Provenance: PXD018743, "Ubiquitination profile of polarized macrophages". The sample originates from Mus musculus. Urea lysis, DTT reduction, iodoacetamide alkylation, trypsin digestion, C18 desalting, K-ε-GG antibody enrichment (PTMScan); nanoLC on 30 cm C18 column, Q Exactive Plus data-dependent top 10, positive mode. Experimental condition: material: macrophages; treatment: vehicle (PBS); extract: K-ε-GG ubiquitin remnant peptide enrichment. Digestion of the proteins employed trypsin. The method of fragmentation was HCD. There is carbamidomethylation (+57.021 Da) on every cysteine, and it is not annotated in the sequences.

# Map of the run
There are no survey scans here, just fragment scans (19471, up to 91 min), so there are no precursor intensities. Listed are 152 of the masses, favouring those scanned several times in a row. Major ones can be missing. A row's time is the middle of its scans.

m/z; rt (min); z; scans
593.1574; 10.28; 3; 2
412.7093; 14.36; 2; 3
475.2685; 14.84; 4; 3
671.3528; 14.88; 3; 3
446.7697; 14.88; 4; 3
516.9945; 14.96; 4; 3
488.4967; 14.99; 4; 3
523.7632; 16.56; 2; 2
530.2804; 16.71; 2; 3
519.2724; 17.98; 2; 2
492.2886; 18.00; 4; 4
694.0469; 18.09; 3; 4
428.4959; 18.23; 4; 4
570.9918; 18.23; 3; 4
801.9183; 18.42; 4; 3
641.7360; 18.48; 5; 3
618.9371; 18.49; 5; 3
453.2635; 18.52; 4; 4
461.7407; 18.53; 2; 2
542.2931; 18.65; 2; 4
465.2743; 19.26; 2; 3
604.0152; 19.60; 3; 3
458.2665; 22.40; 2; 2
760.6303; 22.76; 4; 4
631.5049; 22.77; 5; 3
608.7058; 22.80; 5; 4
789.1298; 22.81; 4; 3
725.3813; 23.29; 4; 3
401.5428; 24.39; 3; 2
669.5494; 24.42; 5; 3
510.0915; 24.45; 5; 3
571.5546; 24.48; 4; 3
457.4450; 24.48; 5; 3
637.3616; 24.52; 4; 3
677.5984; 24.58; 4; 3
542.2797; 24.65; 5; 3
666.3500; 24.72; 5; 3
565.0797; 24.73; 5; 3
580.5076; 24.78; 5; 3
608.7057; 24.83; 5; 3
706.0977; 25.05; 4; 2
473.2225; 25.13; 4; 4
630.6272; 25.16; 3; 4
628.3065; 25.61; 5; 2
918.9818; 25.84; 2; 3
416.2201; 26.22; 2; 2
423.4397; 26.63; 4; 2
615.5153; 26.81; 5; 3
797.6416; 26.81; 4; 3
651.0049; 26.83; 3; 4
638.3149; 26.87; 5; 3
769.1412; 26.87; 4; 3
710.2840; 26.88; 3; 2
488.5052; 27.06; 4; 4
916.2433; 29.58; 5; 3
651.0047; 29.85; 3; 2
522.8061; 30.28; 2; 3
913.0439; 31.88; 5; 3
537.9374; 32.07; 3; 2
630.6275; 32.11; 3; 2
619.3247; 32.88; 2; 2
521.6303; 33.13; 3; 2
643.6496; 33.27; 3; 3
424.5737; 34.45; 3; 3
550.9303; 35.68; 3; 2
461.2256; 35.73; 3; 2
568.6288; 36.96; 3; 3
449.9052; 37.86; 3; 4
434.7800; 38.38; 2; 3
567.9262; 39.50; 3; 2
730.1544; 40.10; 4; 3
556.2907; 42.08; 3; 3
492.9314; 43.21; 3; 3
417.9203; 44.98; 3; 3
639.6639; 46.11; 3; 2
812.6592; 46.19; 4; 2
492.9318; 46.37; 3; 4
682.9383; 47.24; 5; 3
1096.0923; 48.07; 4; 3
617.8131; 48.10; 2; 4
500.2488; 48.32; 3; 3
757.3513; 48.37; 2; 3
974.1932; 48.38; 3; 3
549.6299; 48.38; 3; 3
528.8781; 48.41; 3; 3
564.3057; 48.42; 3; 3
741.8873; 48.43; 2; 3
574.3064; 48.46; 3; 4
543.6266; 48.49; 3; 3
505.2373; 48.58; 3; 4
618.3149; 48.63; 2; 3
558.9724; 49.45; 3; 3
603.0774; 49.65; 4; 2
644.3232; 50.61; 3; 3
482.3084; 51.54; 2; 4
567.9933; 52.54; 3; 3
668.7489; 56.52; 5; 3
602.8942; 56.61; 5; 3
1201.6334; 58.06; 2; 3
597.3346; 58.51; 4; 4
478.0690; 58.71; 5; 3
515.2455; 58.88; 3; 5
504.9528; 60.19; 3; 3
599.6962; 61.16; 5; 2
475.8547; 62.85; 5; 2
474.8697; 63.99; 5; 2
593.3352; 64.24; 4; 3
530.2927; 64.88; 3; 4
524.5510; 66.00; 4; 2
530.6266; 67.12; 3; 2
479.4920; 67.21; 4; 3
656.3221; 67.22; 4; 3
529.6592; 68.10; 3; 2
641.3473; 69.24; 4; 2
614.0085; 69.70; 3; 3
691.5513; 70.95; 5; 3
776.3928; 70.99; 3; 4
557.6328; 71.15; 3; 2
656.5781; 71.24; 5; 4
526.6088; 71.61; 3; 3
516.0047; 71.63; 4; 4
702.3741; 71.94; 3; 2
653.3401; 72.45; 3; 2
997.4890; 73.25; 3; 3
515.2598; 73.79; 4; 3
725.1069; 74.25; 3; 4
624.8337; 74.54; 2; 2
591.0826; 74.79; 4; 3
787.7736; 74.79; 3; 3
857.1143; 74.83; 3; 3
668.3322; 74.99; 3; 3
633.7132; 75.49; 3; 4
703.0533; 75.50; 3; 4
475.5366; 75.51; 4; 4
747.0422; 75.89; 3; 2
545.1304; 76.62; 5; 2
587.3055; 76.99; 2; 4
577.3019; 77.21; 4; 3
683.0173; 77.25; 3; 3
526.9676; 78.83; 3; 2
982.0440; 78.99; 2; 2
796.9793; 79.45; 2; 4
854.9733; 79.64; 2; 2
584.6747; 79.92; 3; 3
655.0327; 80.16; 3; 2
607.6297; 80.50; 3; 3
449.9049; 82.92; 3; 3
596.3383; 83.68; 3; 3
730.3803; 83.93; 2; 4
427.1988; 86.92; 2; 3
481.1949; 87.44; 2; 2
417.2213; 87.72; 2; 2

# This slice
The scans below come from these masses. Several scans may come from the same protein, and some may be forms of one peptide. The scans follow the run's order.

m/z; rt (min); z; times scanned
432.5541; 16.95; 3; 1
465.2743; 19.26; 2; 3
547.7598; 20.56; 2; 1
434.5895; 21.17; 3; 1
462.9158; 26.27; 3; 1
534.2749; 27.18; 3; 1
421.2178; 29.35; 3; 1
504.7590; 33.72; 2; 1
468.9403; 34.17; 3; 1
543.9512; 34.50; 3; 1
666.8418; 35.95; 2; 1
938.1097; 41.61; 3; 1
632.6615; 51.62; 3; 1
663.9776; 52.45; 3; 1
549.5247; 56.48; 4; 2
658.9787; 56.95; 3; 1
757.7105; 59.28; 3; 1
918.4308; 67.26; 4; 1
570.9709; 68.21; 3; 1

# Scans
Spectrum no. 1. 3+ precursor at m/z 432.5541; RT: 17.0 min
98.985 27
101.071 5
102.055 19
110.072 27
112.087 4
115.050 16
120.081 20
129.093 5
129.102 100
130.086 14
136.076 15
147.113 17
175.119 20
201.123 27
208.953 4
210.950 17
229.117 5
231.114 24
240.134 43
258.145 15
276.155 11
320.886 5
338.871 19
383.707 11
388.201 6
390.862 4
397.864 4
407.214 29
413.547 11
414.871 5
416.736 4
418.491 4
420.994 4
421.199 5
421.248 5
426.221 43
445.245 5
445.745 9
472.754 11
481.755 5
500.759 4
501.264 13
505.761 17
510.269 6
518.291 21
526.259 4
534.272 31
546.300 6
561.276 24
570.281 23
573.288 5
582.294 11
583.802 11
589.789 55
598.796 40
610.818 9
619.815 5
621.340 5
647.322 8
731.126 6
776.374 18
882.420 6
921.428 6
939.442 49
Top candidate: VEKYEEK[GG]EK (firm)
Labelled peaks:
  147.113 y1
  276.155 y2
  518.291 y3
  776.374 y5
  939.442 y6
  534.272 y7++
  598.796 y8++
  229.117 b2
  129.102 y1-H2O
  130.086 y1-NH3
  258.145 y2-H2O
  501.264 y3-NH3
  921.428 y6-H2O
  589.789 y8-H2O++
  201.123 a2
  102.055 imm E
  136.076 imm Y

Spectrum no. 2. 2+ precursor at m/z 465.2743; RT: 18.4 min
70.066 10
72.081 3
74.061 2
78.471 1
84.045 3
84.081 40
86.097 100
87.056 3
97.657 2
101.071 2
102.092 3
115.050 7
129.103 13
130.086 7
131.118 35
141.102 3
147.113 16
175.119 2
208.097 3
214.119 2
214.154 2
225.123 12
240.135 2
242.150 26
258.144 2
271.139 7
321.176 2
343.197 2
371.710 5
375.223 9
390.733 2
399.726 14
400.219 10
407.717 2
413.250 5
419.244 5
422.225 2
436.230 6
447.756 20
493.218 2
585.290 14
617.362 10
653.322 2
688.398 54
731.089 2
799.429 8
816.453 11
Top candidate: LQAK[GG]VEK (good)
Labelled peaks:
  147.113 y1
  375.223 y3
  617.362 y4
  688.398 y5
  816.453 y6
  242.150 b2
  129.103 y1-H2O
  130.086 y1-NH3
  258.144 y2-H2O
  799.429 y6-NH3
  399.726 y6-H2O++
  400.219 y6-NH3++
  225.123 b2-NH3
  214.154 a2
  413.250 internal AK[GG]V
  72.081 imm V
  84.045 imm E-H2O
  84.081 imm K-NH3
  86.097 imm L/I
  101.071 imm Q

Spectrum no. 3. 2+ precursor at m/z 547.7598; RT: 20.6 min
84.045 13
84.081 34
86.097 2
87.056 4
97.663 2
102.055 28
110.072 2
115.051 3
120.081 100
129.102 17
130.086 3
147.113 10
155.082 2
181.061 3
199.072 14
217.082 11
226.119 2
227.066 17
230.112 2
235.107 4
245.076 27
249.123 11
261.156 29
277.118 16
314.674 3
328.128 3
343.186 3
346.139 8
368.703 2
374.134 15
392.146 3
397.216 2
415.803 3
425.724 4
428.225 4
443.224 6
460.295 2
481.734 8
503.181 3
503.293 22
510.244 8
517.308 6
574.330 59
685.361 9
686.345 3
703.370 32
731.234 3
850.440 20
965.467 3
Top candidate: EDFEAK[GG]NK (firm)
Labelled peaks:
  147.113 y1
  261.156 y2
  503.293 y3
  574.330 y4
  703.370 y5
  850.440 y6
  425.724 y6++
  965.467 y7
  245.076 b2
  392.146 b3
  129.102 y1-H2O
  130.086 y1-NH3
  685.361 y5-H2O
  686.345 y5-NH3
  343.186 y5-H2O++
  227.066 b2-H2O
  374.134 b3-H2O
  503.181 b4-H2O
  102.055 a1
  217.082 a2
  249.123 internal FE-CO
  277.118 internal FE
  428.225 internal AK[GG]N
  443.224 internal EAK[GG]
  84.045 imm E-H2O
  84.081 imm K-NH3
  87.056 imm N
  120.081 imm F

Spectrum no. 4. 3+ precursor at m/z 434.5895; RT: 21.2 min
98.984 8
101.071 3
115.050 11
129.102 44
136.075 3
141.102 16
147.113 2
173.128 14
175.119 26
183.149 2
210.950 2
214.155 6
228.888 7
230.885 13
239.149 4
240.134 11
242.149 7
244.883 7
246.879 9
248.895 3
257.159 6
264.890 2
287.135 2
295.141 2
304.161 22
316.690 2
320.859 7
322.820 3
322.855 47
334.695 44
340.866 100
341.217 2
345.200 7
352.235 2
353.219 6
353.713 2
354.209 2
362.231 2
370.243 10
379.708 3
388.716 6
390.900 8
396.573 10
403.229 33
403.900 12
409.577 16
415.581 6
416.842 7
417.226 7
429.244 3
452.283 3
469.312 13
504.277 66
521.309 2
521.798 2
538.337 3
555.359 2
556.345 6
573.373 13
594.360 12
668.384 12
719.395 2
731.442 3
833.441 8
Top candidate: KQIVSK[GG]TVER (firm)
Labelled peaks:
  175.119 y1
  304.161 y2
  403.229 y3
  504.277 y4
  833.441 y6
  417.226 y6++
  257.159 b2
  370.243 b3
  469.312 b4
  556.345 b5
  287.135 y2-NH3
  239.149 b2-H2O
  240.134 b2-NH3
  352.235 b3-H2O
  353.219 b3-NH3
  452.283 b4-NH3
  538.337 b5-H2O
  341.217 internal QIV
  429.244 internal VSK[GG]
  101.071 imm Q

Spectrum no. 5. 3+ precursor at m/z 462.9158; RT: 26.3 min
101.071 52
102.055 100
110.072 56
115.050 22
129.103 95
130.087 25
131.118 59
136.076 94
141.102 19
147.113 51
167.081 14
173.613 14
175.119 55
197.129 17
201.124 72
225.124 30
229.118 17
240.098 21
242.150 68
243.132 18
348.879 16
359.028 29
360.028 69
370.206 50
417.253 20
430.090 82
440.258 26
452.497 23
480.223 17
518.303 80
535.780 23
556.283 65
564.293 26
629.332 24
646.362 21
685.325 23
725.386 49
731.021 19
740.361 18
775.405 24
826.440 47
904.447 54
Top candidate: LQQLEEQTK[GG]R (firm)
Labelled peaks:
  175.119 y1
  417.253 y2
  518.303 y3
  646.362 y4
  775.405 y5
  904.447 y6
  242.150 b2
  370.206 b3
  629.332 y4-NH3
  564.293 y8-H2O++
  225.124 b2-NH3
  101.071 imm Q
  102.055 imm E

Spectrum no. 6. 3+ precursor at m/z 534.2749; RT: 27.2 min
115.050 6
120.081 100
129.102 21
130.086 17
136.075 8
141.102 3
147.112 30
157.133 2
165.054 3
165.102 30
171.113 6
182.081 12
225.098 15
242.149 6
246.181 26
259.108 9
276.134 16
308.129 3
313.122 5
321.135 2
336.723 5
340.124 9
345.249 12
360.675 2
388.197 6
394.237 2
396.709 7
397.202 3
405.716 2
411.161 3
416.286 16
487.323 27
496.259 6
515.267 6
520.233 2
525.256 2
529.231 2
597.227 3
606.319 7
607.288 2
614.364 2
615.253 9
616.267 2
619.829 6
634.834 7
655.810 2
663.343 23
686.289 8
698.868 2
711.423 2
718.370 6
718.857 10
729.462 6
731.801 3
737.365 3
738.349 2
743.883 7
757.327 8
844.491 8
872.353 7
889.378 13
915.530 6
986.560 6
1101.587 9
Top candidate: FQSHDAADK[GG]AAVVK (firm)
Labelled peaks:
  147.112 y1
  246.181 y2
  345.249 y3
  416.286 y4
  487.323 y5
  729.462 y6
  844.491 y7
  915.530 y8
  986.560 y9
  1101.587 y10
  619.829 y11++
  663.343 y12++
  276.134 b2
  615.253 b5
  308.129 b5++
  686.289 b6
  757.327 b7
  872.353 b8
  129.102 y1-H2O
  130.086 y1-NH3
  718.370 y13-H2O++
  259.108 b2-NH3
  718.857 b13-H2O++
  171.113 internal AV
  225.098 internal SH
  242.149 internal AAV
  340.124 internal SHD
  411.161 internal SHDA
  120.081 imm F

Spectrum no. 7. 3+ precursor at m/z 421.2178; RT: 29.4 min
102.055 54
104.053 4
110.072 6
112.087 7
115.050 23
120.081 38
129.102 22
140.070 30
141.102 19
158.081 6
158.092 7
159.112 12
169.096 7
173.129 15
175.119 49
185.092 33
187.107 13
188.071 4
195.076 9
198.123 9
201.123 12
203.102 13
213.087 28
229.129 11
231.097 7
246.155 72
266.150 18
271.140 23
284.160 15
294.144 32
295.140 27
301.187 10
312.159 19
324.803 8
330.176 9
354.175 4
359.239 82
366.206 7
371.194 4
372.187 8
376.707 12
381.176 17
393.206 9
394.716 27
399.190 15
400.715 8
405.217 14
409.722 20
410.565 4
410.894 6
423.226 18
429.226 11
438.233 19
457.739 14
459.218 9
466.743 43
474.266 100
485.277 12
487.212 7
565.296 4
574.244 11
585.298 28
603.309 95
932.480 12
Top candidate: ETVSK[GG]EDLAR (firm)
Labelled peaks:
  175.119 y1
  246.155 y2
  359.239 y3
  474.266 y4
  603.309 y5
  423.226 y6++
  932.480 y7
  466.743 y7++
  231.097 b2
  158.092 y1-NH3
  229.129 y2-NH3
  585.298 y5-H2O
  457.739 y7-H2O++
  213.087 b2-H2O
  399.190 b4-H2O
  102.055 a1
  203.102 a2
  159.112 internal VS-CO
  169.096 internal VS-H2O
  173.129 internal TV-CO
  187.107 internal VS
  201.123 internal TV
  330.176 internal SK[GG]
  354.175 internal K[GG]E-H2O
  372.187 internal K[GG]E
  459.218 internal SK[GG]E
  487.212 internal K[GG]ED
  574.244 internal SK[GG]ED
  112.087 imm R-NH3

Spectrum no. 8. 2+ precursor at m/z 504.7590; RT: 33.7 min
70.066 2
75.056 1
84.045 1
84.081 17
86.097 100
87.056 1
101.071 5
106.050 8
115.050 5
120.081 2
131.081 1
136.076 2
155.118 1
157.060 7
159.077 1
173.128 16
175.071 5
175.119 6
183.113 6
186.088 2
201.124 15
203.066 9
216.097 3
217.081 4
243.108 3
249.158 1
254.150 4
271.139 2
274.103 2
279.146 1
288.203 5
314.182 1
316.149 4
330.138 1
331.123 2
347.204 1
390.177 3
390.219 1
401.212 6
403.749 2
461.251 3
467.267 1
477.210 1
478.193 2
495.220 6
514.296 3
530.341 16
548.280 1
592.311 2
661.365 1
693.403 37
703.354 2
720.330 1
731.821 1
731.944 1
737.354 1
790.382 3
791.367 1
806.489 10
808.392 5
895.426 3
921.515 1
Top candidate: LSAK[GG]FGGQS (firm)
Labelled peaks:
  106.050 y1
  495.220 y5
  737.354 y6
  808.392 y7
  895.426 y8
  201.124 b2
  514.296 b4
  661.365 b5
  216.097 y2-H2O
  217.081 y2-NH3
  274.103 y3-NH3
  330.138 y4-H2O
  331.123 y4-NH3
  477.210 y5-H2O
  478.193 y5-NH3
  720.330 y6-NH3
  790.382 y7-H2O
  791.367 y7-NH3
  183.113 b2-H2O
  254.150 b3-H2O
  173.128 a2
  87.056 internal GG-CO
  115.050 internal GG
  131.081 internal SA-CO
  159.077 internal SA
  186.088 internal GQ
  243.108 internal GGQ
  314.182 internal AK[GG]
  390.177 internal FGGQ
  401.212 internal SAK[GG]
  461.251 internal AK[GG]F
  548.280 internal SAK[GG]F
  84.045 imm Q-NH3
  86.097 imm L/I
  101.071 imm Q
  120.081 imm F

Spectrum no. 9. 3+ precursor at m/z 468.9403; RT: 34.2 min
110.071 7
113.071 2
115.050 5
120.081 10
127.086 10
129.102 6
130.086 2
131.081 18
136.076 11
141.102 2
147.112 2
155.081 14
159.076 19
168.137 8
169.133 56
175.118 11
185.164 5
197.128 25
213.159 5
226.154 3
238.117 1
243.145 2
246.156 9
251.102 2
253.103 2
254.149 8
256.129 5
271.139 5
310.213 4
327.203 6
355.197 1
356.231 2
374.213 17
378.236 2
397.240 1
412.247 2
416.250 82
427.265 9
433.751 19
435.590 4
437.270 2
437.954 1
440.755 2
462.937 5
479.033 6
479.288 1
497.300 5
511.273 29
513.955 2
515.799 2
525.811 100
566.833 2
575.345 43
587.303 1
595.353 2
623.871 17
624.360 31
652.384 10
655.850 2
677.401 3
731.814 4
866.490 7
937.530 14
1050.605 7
Top candidate: TGPVLAK[GG]LHQAR (firm)
Labelled peaks:
  175.118 y1
  246.156 y2
  374.213 y3
  511.273 y4
  624.360 y5
  866.490 y6
  433.751 y6++
  937.530 y7
  1050.605 y8
  525.811 y8++
  575.345 y9++
  623.871 y10++
  416.250 y10+++
  652.384 y11++
  159.076 b2
  256.129 b3
  355.197 b4
  566.833 y9-NH3++
  238.117 b3-H2O
  131.081 a2
  327.203 a4
  462.937 precursor-H2O+++
  127.086 internal GP-CO
  155.081 internal GP
  169.133 internal PV-CO
  185.164 internal VL-CO
  197.128 internal PV
  213.159 internal VL
  254.149 internal GPV
  310.213 internal PVL
  356.231 internal K[GG]L
  427.265 internal LAK[GG]
  110.071 imm H

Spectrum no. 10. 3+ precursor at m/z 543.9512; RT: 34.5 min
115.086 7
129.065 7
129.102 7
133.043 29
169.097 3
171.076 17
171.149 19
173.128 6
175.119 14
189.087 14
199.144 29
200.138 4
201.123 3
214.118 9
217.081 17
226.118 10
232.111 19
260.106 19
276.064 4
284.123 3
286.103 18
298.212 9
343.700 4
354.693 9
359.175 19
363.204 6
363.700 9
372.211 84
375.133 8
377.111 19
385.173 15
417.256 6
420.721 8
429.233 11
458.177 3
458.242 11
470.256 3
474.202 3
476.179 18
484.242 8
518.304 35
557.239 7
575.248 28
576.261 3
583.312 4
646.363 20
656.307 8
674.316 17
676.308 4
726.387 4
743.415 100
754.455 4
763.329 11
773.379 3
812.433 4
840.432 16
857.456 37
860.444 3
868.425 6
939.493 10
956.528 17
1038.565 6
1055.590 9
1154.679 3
Top candidate: TDCVVVVNPQTK[GG]R (firm)
Labelled peaks:
  175.119 y1
  417.256 y2
  518.304 y3
  646.363 y4
  743.415 y5
  372.211 y5++
  857.456 y6
  429.233 y6++
  956.528 y7
  1055.590 y8
  217.081 b2
  377.111 b3
  476.179 b4
  575.248 b5
  674.316 b6
  773.379 b7
  726.387 y5-NH3
  363.204 y5-H2O++
  363.700 y5-NH3++
  840.432 y6-NH3
  420.721 y6-NH3++
  939.493 y7-NH3
  470.256 y7-NH3++
  1038.565 y8-NH3
  557.239 b5-H2O
  656.307 b6-H2O
  189.087 a2
  171.149 internal VV-CO
  199.144 internal VV
  214.118 internal VN
  226.118 internal PQ
  232.111 internal CV-CO
  260.106 internal CV
  276.064 internal DC
  298.212 internal VVV
  359.175 internal CVV
  375.133 internal DCV
  458.242 internal CVVV
  474.202 internal DCVV
  133.043 imm C(cam)

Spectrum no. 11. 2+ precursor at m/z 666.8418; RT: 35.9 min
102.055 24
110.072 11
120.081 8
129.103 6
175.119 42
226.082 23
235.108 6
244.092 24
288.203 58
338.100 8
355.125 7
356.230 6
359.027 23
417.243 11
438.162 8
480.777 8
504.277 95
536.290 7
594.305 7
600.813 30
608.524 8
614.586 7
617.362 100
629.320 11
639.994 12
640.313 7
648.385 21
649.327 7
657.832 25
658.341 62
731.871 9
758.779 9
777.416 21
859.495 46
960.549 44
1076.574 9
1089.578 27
Top candidate: ENETK[GG]LSELR (firm)
Labelled peaks:
  175.119 y1
  288.203 y2
  417.243 y3
  504.277 y4
  617.362 y5
  859.495 y6
  960.549 y7
  480.777 y7++
  1089.578 y8
  244.092 b2
  536.290 y8-H2O++
  226.082 b2-H2O
  355.125 b3-H2O
  102.055 a1
  657.832 precursor-H2O++
  356.230 internal K[GG]L

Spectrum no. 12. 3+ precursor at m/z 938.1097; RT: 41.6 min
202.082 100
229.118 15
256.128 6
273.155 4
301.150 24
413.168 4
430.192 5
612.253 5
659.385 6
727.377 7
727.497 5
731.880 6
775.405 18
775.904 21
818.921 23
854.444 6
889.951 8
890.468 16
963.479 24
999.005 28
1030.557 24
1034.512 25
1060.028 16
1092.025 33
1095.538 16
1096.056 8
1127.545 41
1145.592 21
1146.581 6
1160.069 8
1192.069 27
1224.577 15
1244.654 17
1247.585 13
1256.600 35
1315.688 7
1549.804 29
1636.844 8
Top candidate: SNVEEADAAM[Oxidation]AASPHAVDGNTVELK[GG]R (firm)
Labelled peaks:
  659.385 y4
  1030.557 y8
  1145.592 y9
  1244.654 y10
  1315.688 y11
  1549.804 y13
  775.405 y13++
  1636.844 y14
  818.921 y14++
  854.444 y15++
  889.951 y16++
  963.479 y17++
  999.005 y18++
  1034.512 y19++
  1092.025 y20++
  1127.545 y21++
  1192.069 y22++
  1256.600 y23++
  202.082 b2
  301.150 b3
  430.192 b4
  1060.028 y20-CH4SO++
  1160.069 y22-CH4SO++
  1247.585 y23-H2O++
  413.168 b4-NH3
  612.253 b6-H2O
  273.155 a3
  229.118 internal VE
  256.128 internal ASP
  775.904 y13++ 13C

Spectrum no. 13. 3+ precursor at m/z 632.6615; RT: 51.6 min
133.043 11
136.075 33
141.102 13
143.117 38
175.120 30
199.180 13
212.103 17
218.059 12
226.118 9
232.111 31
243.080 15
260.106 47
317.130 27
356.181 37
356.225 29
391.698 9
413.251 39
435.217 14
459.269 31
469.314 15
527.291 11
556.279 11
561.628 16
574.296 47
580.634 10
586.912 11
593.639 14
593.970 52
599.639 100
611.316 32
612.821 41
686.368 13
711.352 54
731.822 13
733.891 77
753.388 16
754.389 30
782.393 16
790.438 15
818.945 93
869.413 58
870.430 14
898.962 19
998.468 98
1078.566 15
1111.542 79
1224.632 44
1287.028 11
Top candidate: VCGLK[GG]LIESAHDNGLR (firm)
Labelled peaks:
  175.120 y1
  459.269 y4
  574.296 y5
  711.352 y6
  356.181 y6++
  782.393 y7
  391.698 y7++
  869.413 y8
  435.217 y8++
  998.468 y9
  1111.542 y10
  556.279 y10++
  1224.632 y11
  612.821 y11++
  733.891 y12++
  790.438 y13++
  527.291 y13+++
  818.945 y14++
  898.962 y15++
  599.639 y15+++
  260.106 b2
  317.130 b3
  232.111 a2
  218.059 internal CG
  413.251 internal GLK[GG]
  469.314 internal LK[GG]L
  133.043 imm C(cam)

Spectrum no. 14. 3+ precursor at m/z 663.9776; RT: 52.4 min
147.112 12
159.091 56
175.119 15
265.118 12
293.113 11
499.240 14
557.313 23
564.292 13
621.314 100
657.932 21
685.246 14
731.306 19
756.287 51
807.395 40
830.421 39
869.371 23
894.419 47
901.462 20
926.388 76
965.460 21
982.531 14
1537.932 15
Top candidate: NCSHWAIGVASWGM[Oxidation]K[GG]R (firm)
Labelled peaks:
  175.119 y1
  564.292 y3
  621.314 y4
  807.395 y5
  894.419 y6
  965.460 y7
  685.246 b5
  756.287 b6
  869.371 b7
  926.388 b8
  557.313 y4-CH4SO
  830.421 y6-CH4SO
  901.462 y7-CH4SO
  159.091 imm W

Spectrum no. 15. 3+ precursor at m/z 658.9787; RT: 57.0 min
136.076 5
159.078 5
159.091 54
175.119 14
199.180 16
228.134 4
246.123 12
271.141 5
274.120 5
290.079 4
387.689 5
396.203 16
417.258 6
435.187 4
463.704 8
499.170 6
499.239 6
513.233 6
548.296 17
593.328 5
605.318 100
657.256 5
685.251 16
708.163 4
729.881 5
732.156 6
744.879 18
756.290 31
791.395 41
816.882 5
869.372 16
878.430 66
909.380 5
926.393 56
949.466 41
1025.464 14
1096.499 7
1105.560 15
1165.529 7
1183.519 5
Top candidate: NCSHWAIGVASWGMK[GG]R isolated at M+1 (firm)
Labelled peaks:
  175.119 y1
  417.258 y2
  548.296 y3
  605.318 y4
  791.395 y5
  396.203 y5++
  878.430 y6
  949.466 y7
  1105.560 y9
  499.170 b4
  685.251 b5
  756.290 b6
  869.372 b7
  435.187 b7++
  926.393 b8
  463.704 b8++
  1025.464 b9
  513.233 b9++
  1096.499 b10
  1183.519 b11
  387.689 y5-NH3++
  909.380 b8-NH3
  1165.529 b11-H2O
  657.256 a5
  159.078 internal AS
  228.134 internal GVA
  246.123 internal SW-CO
  274.120 internal SW
  159.091 imm W

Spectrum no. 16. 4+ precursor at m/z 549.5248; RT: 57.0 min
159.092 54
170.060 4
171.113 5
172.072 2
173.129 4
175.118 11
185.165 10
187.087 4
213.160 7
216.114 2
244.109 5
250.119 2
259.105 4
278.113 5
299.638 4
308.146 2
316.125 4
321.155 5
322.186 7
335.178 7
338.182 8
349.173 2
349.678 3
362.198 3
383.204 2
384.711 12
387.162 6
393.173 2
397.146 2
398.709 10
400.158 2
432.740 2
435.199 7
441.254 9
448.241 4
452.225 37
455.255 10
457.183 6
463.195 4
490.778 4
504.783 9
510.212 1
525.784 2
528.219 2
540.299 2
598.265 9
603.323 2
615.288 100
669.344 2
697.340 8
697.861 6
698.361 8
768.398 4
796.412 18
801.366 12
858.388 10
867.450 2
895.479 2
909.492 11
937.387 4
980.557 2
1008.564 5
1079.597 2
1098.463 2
Top candidate: no reliable match

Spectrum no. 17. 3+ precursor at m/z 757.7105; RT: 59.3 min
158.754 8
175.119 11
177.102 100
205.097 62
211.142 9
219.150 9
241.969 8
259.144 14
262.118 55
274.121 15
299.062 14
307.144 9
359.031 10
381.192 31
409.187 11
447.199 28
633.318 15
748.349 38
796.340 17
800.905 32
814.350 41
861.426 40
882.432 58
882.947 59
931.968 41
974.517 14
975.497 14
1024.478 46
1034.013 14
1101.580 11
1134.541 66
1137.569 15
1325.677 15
Top candidate: GFGFVYFQSHDAADK[GG]AAVVK (fair) / GFGFVYFQSHDAADKAAVVK[GG] (speculative)
The doubt is over which residue is modified.
Labelled peaks under the best match:
  1101.580 y10
  1325.677 y12
  800.905 y14++
  882.432 y15++
  931.968 y16++
  1034.013 y18++
  205.097 b2
  262.118 b3
  409.187 b4
  177.102 a2
  381.192 a4

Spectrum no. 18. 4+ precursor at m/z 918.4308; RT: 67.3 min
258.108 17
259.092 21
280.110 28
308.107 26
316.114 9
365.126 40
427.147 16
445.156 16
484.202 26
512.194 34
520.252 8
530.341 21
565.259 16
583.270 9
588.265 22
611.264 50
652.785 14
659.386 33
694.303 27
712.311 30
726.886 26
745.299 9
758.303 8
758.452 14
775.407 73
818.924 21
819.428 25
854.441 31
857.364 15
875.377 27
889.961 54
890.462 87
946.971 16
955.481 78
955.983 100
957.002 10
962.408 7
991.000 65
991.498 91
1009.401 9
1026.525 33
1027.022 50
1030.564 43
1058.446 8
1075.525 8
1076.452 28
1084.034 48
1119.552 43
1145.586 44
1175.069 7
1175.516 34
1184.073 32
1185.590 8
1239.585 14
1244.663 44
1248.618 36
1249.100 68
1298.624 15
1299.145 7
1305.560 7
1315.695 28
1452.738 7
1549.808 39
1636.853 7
Against scan 12, the neutral mass is about 858.39 Da heavier. The peaks in common include scan 12's y10, y11, y13, y13++, y14, y14++, y15++ and y16++.
Top candidate: CFGFVTYSNVEEADAAMAASPHAVDGNTVELK[GG]R (firm)
Labelled peaks:
  530.341 y3
  659.386 y4
  758.452 y5
  1030.564 y8
  1145.586 y9
  1244.663 y10
  1315.695 y11
  726.886 y12++
  1549.808 y13
  775.407 y13++
  1636.853 y14
  818.924 y14++
  854.441 y15++
  889.961 y16++
  955.481 y17++
  991.000 y18++
  1026.525 y19++
  1084.034 y20++
  1119.552 y21++
  1184.073 y22++
  308.107 b2
  365.126 b3
  512.194 b4
  611.264 b5
  712.311 b6
  875.377 b7
  962.408 b8
  1076.452 b9
  1175.516 b10
  946.971 y17-NH3++
  1075.525 y20-NH3++
  1175.069 y22-H2O++
  1239.585 y23-H2O++
  694.303 b6-H2O
  857.364 b7-H2O
  1058.446 b9-H2O
  280.110 a2
  484.202 a4
  583.270 a5
  258.108 internal ADA
  259.092 internal EE
  316.114 internal EAD
  445.156 internal EEAD
  520.252 internal PHAVD
  819.428 y14++ 13C
  890.462 y16++ 13C
  955.983 y17++ 13C
  991.498 y18++ 13C
  1027.022 y19++ 13C

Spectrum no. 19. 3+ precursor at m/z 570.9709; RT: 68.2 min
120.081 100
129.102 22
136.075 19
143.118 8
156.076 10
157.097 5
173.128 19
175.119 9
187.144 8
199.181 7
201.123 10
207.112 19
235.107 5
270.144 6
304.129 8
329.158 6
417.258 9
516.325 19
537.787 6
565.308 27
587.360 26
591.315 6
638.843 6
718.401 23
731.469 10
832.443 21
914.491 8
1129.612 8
Top candidate: FSSIFPSLNMAVK[GG]R (firm)
Labelled peaks:
  175.119 y1
  417.258 y2
  516.325 y3
  587.360 y4
  718.401 y5
  832.443 y6
  1129.612 y9
  565.308 y9++
  638.843 y10++
  235.107 b2
  304.129 b3-H2O
  207.112 a2
  173.128 internal SI-CO
  201.123 internal SI
  120.081 imm F

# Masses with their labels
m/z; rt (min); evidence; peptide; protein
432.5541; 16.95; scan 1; VEKYEEK[GG]EK; Bin3
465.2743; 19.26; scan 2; LQAK[GG]VEK; Bin3
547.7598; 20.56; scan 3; EDFEAK[GG]NK; Bin3
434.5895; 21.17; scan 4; KQIVSK[GG]TVER; Bin3
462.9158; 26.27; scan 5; LQQLEEQTK[GG]R; Bin3
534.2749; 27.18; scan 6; FQSHDAADK[GG]AAVVK; Hnrnpa0
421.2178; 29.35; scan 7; ETVSK[GG]EDLAR; Pank3
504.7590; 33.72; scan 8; LSAK[GG]FGGQS; St13
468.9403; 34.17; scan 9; TGPVLAK[GG]LHQAR; Bin3
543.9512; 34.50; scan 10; TDCVVVVNPQTK[GG]R; Hnrnpa0
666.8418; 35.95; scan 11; ENETK[GG]LSELR; Bin3
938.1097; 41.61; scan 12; SNVEEADAAM[Oxidation]AASPHAVDGNTVELK[GG]R; Hnrnpa0
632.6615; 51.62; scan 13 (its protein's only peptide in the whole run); VCGLK[GG]LIESAHDNGLR; Ccng1 (rests on one peptide)
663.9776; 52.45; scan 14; NCSHWAIGVASWGM[Oxidation]K[GG]R; Rnf135
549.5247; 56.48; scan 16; no label; -
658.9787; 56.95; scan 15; NCSHWAIGVASWGMK[GG]R isolated at M+1; Rnf135
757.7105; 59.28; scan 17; GFGFVYFQSHDAADK[GG]AAVVK (site uncertain); Hnrnpa0
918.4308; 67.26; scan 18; CFGFVTYSNVEEADAAMAASPHAVDGNTVELK[GG]R; Hnrnpa0
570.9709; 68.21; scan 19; FSSIFPSLNMAVK[GG]R; Bin3

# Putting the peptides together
- Scans 1, 2, 3, 4, 5, 9, 11 and 19: 8 peptides of Bridging integrator 3 (Bin3, Q9JI08). These scans cover residues 13-22, 31-40, 114-127, 138-162, 170-177 and 236-245 of its 253 residues.
- Scans 6, 10, 12, 17 and 18: 5 peptides of Heterogeneous nuclear ribonucleoprotein A0 (Hnrnpa0, Q9CX86). These scans cover residues 34-46, 49-81 and 140-159 of its 305 residues.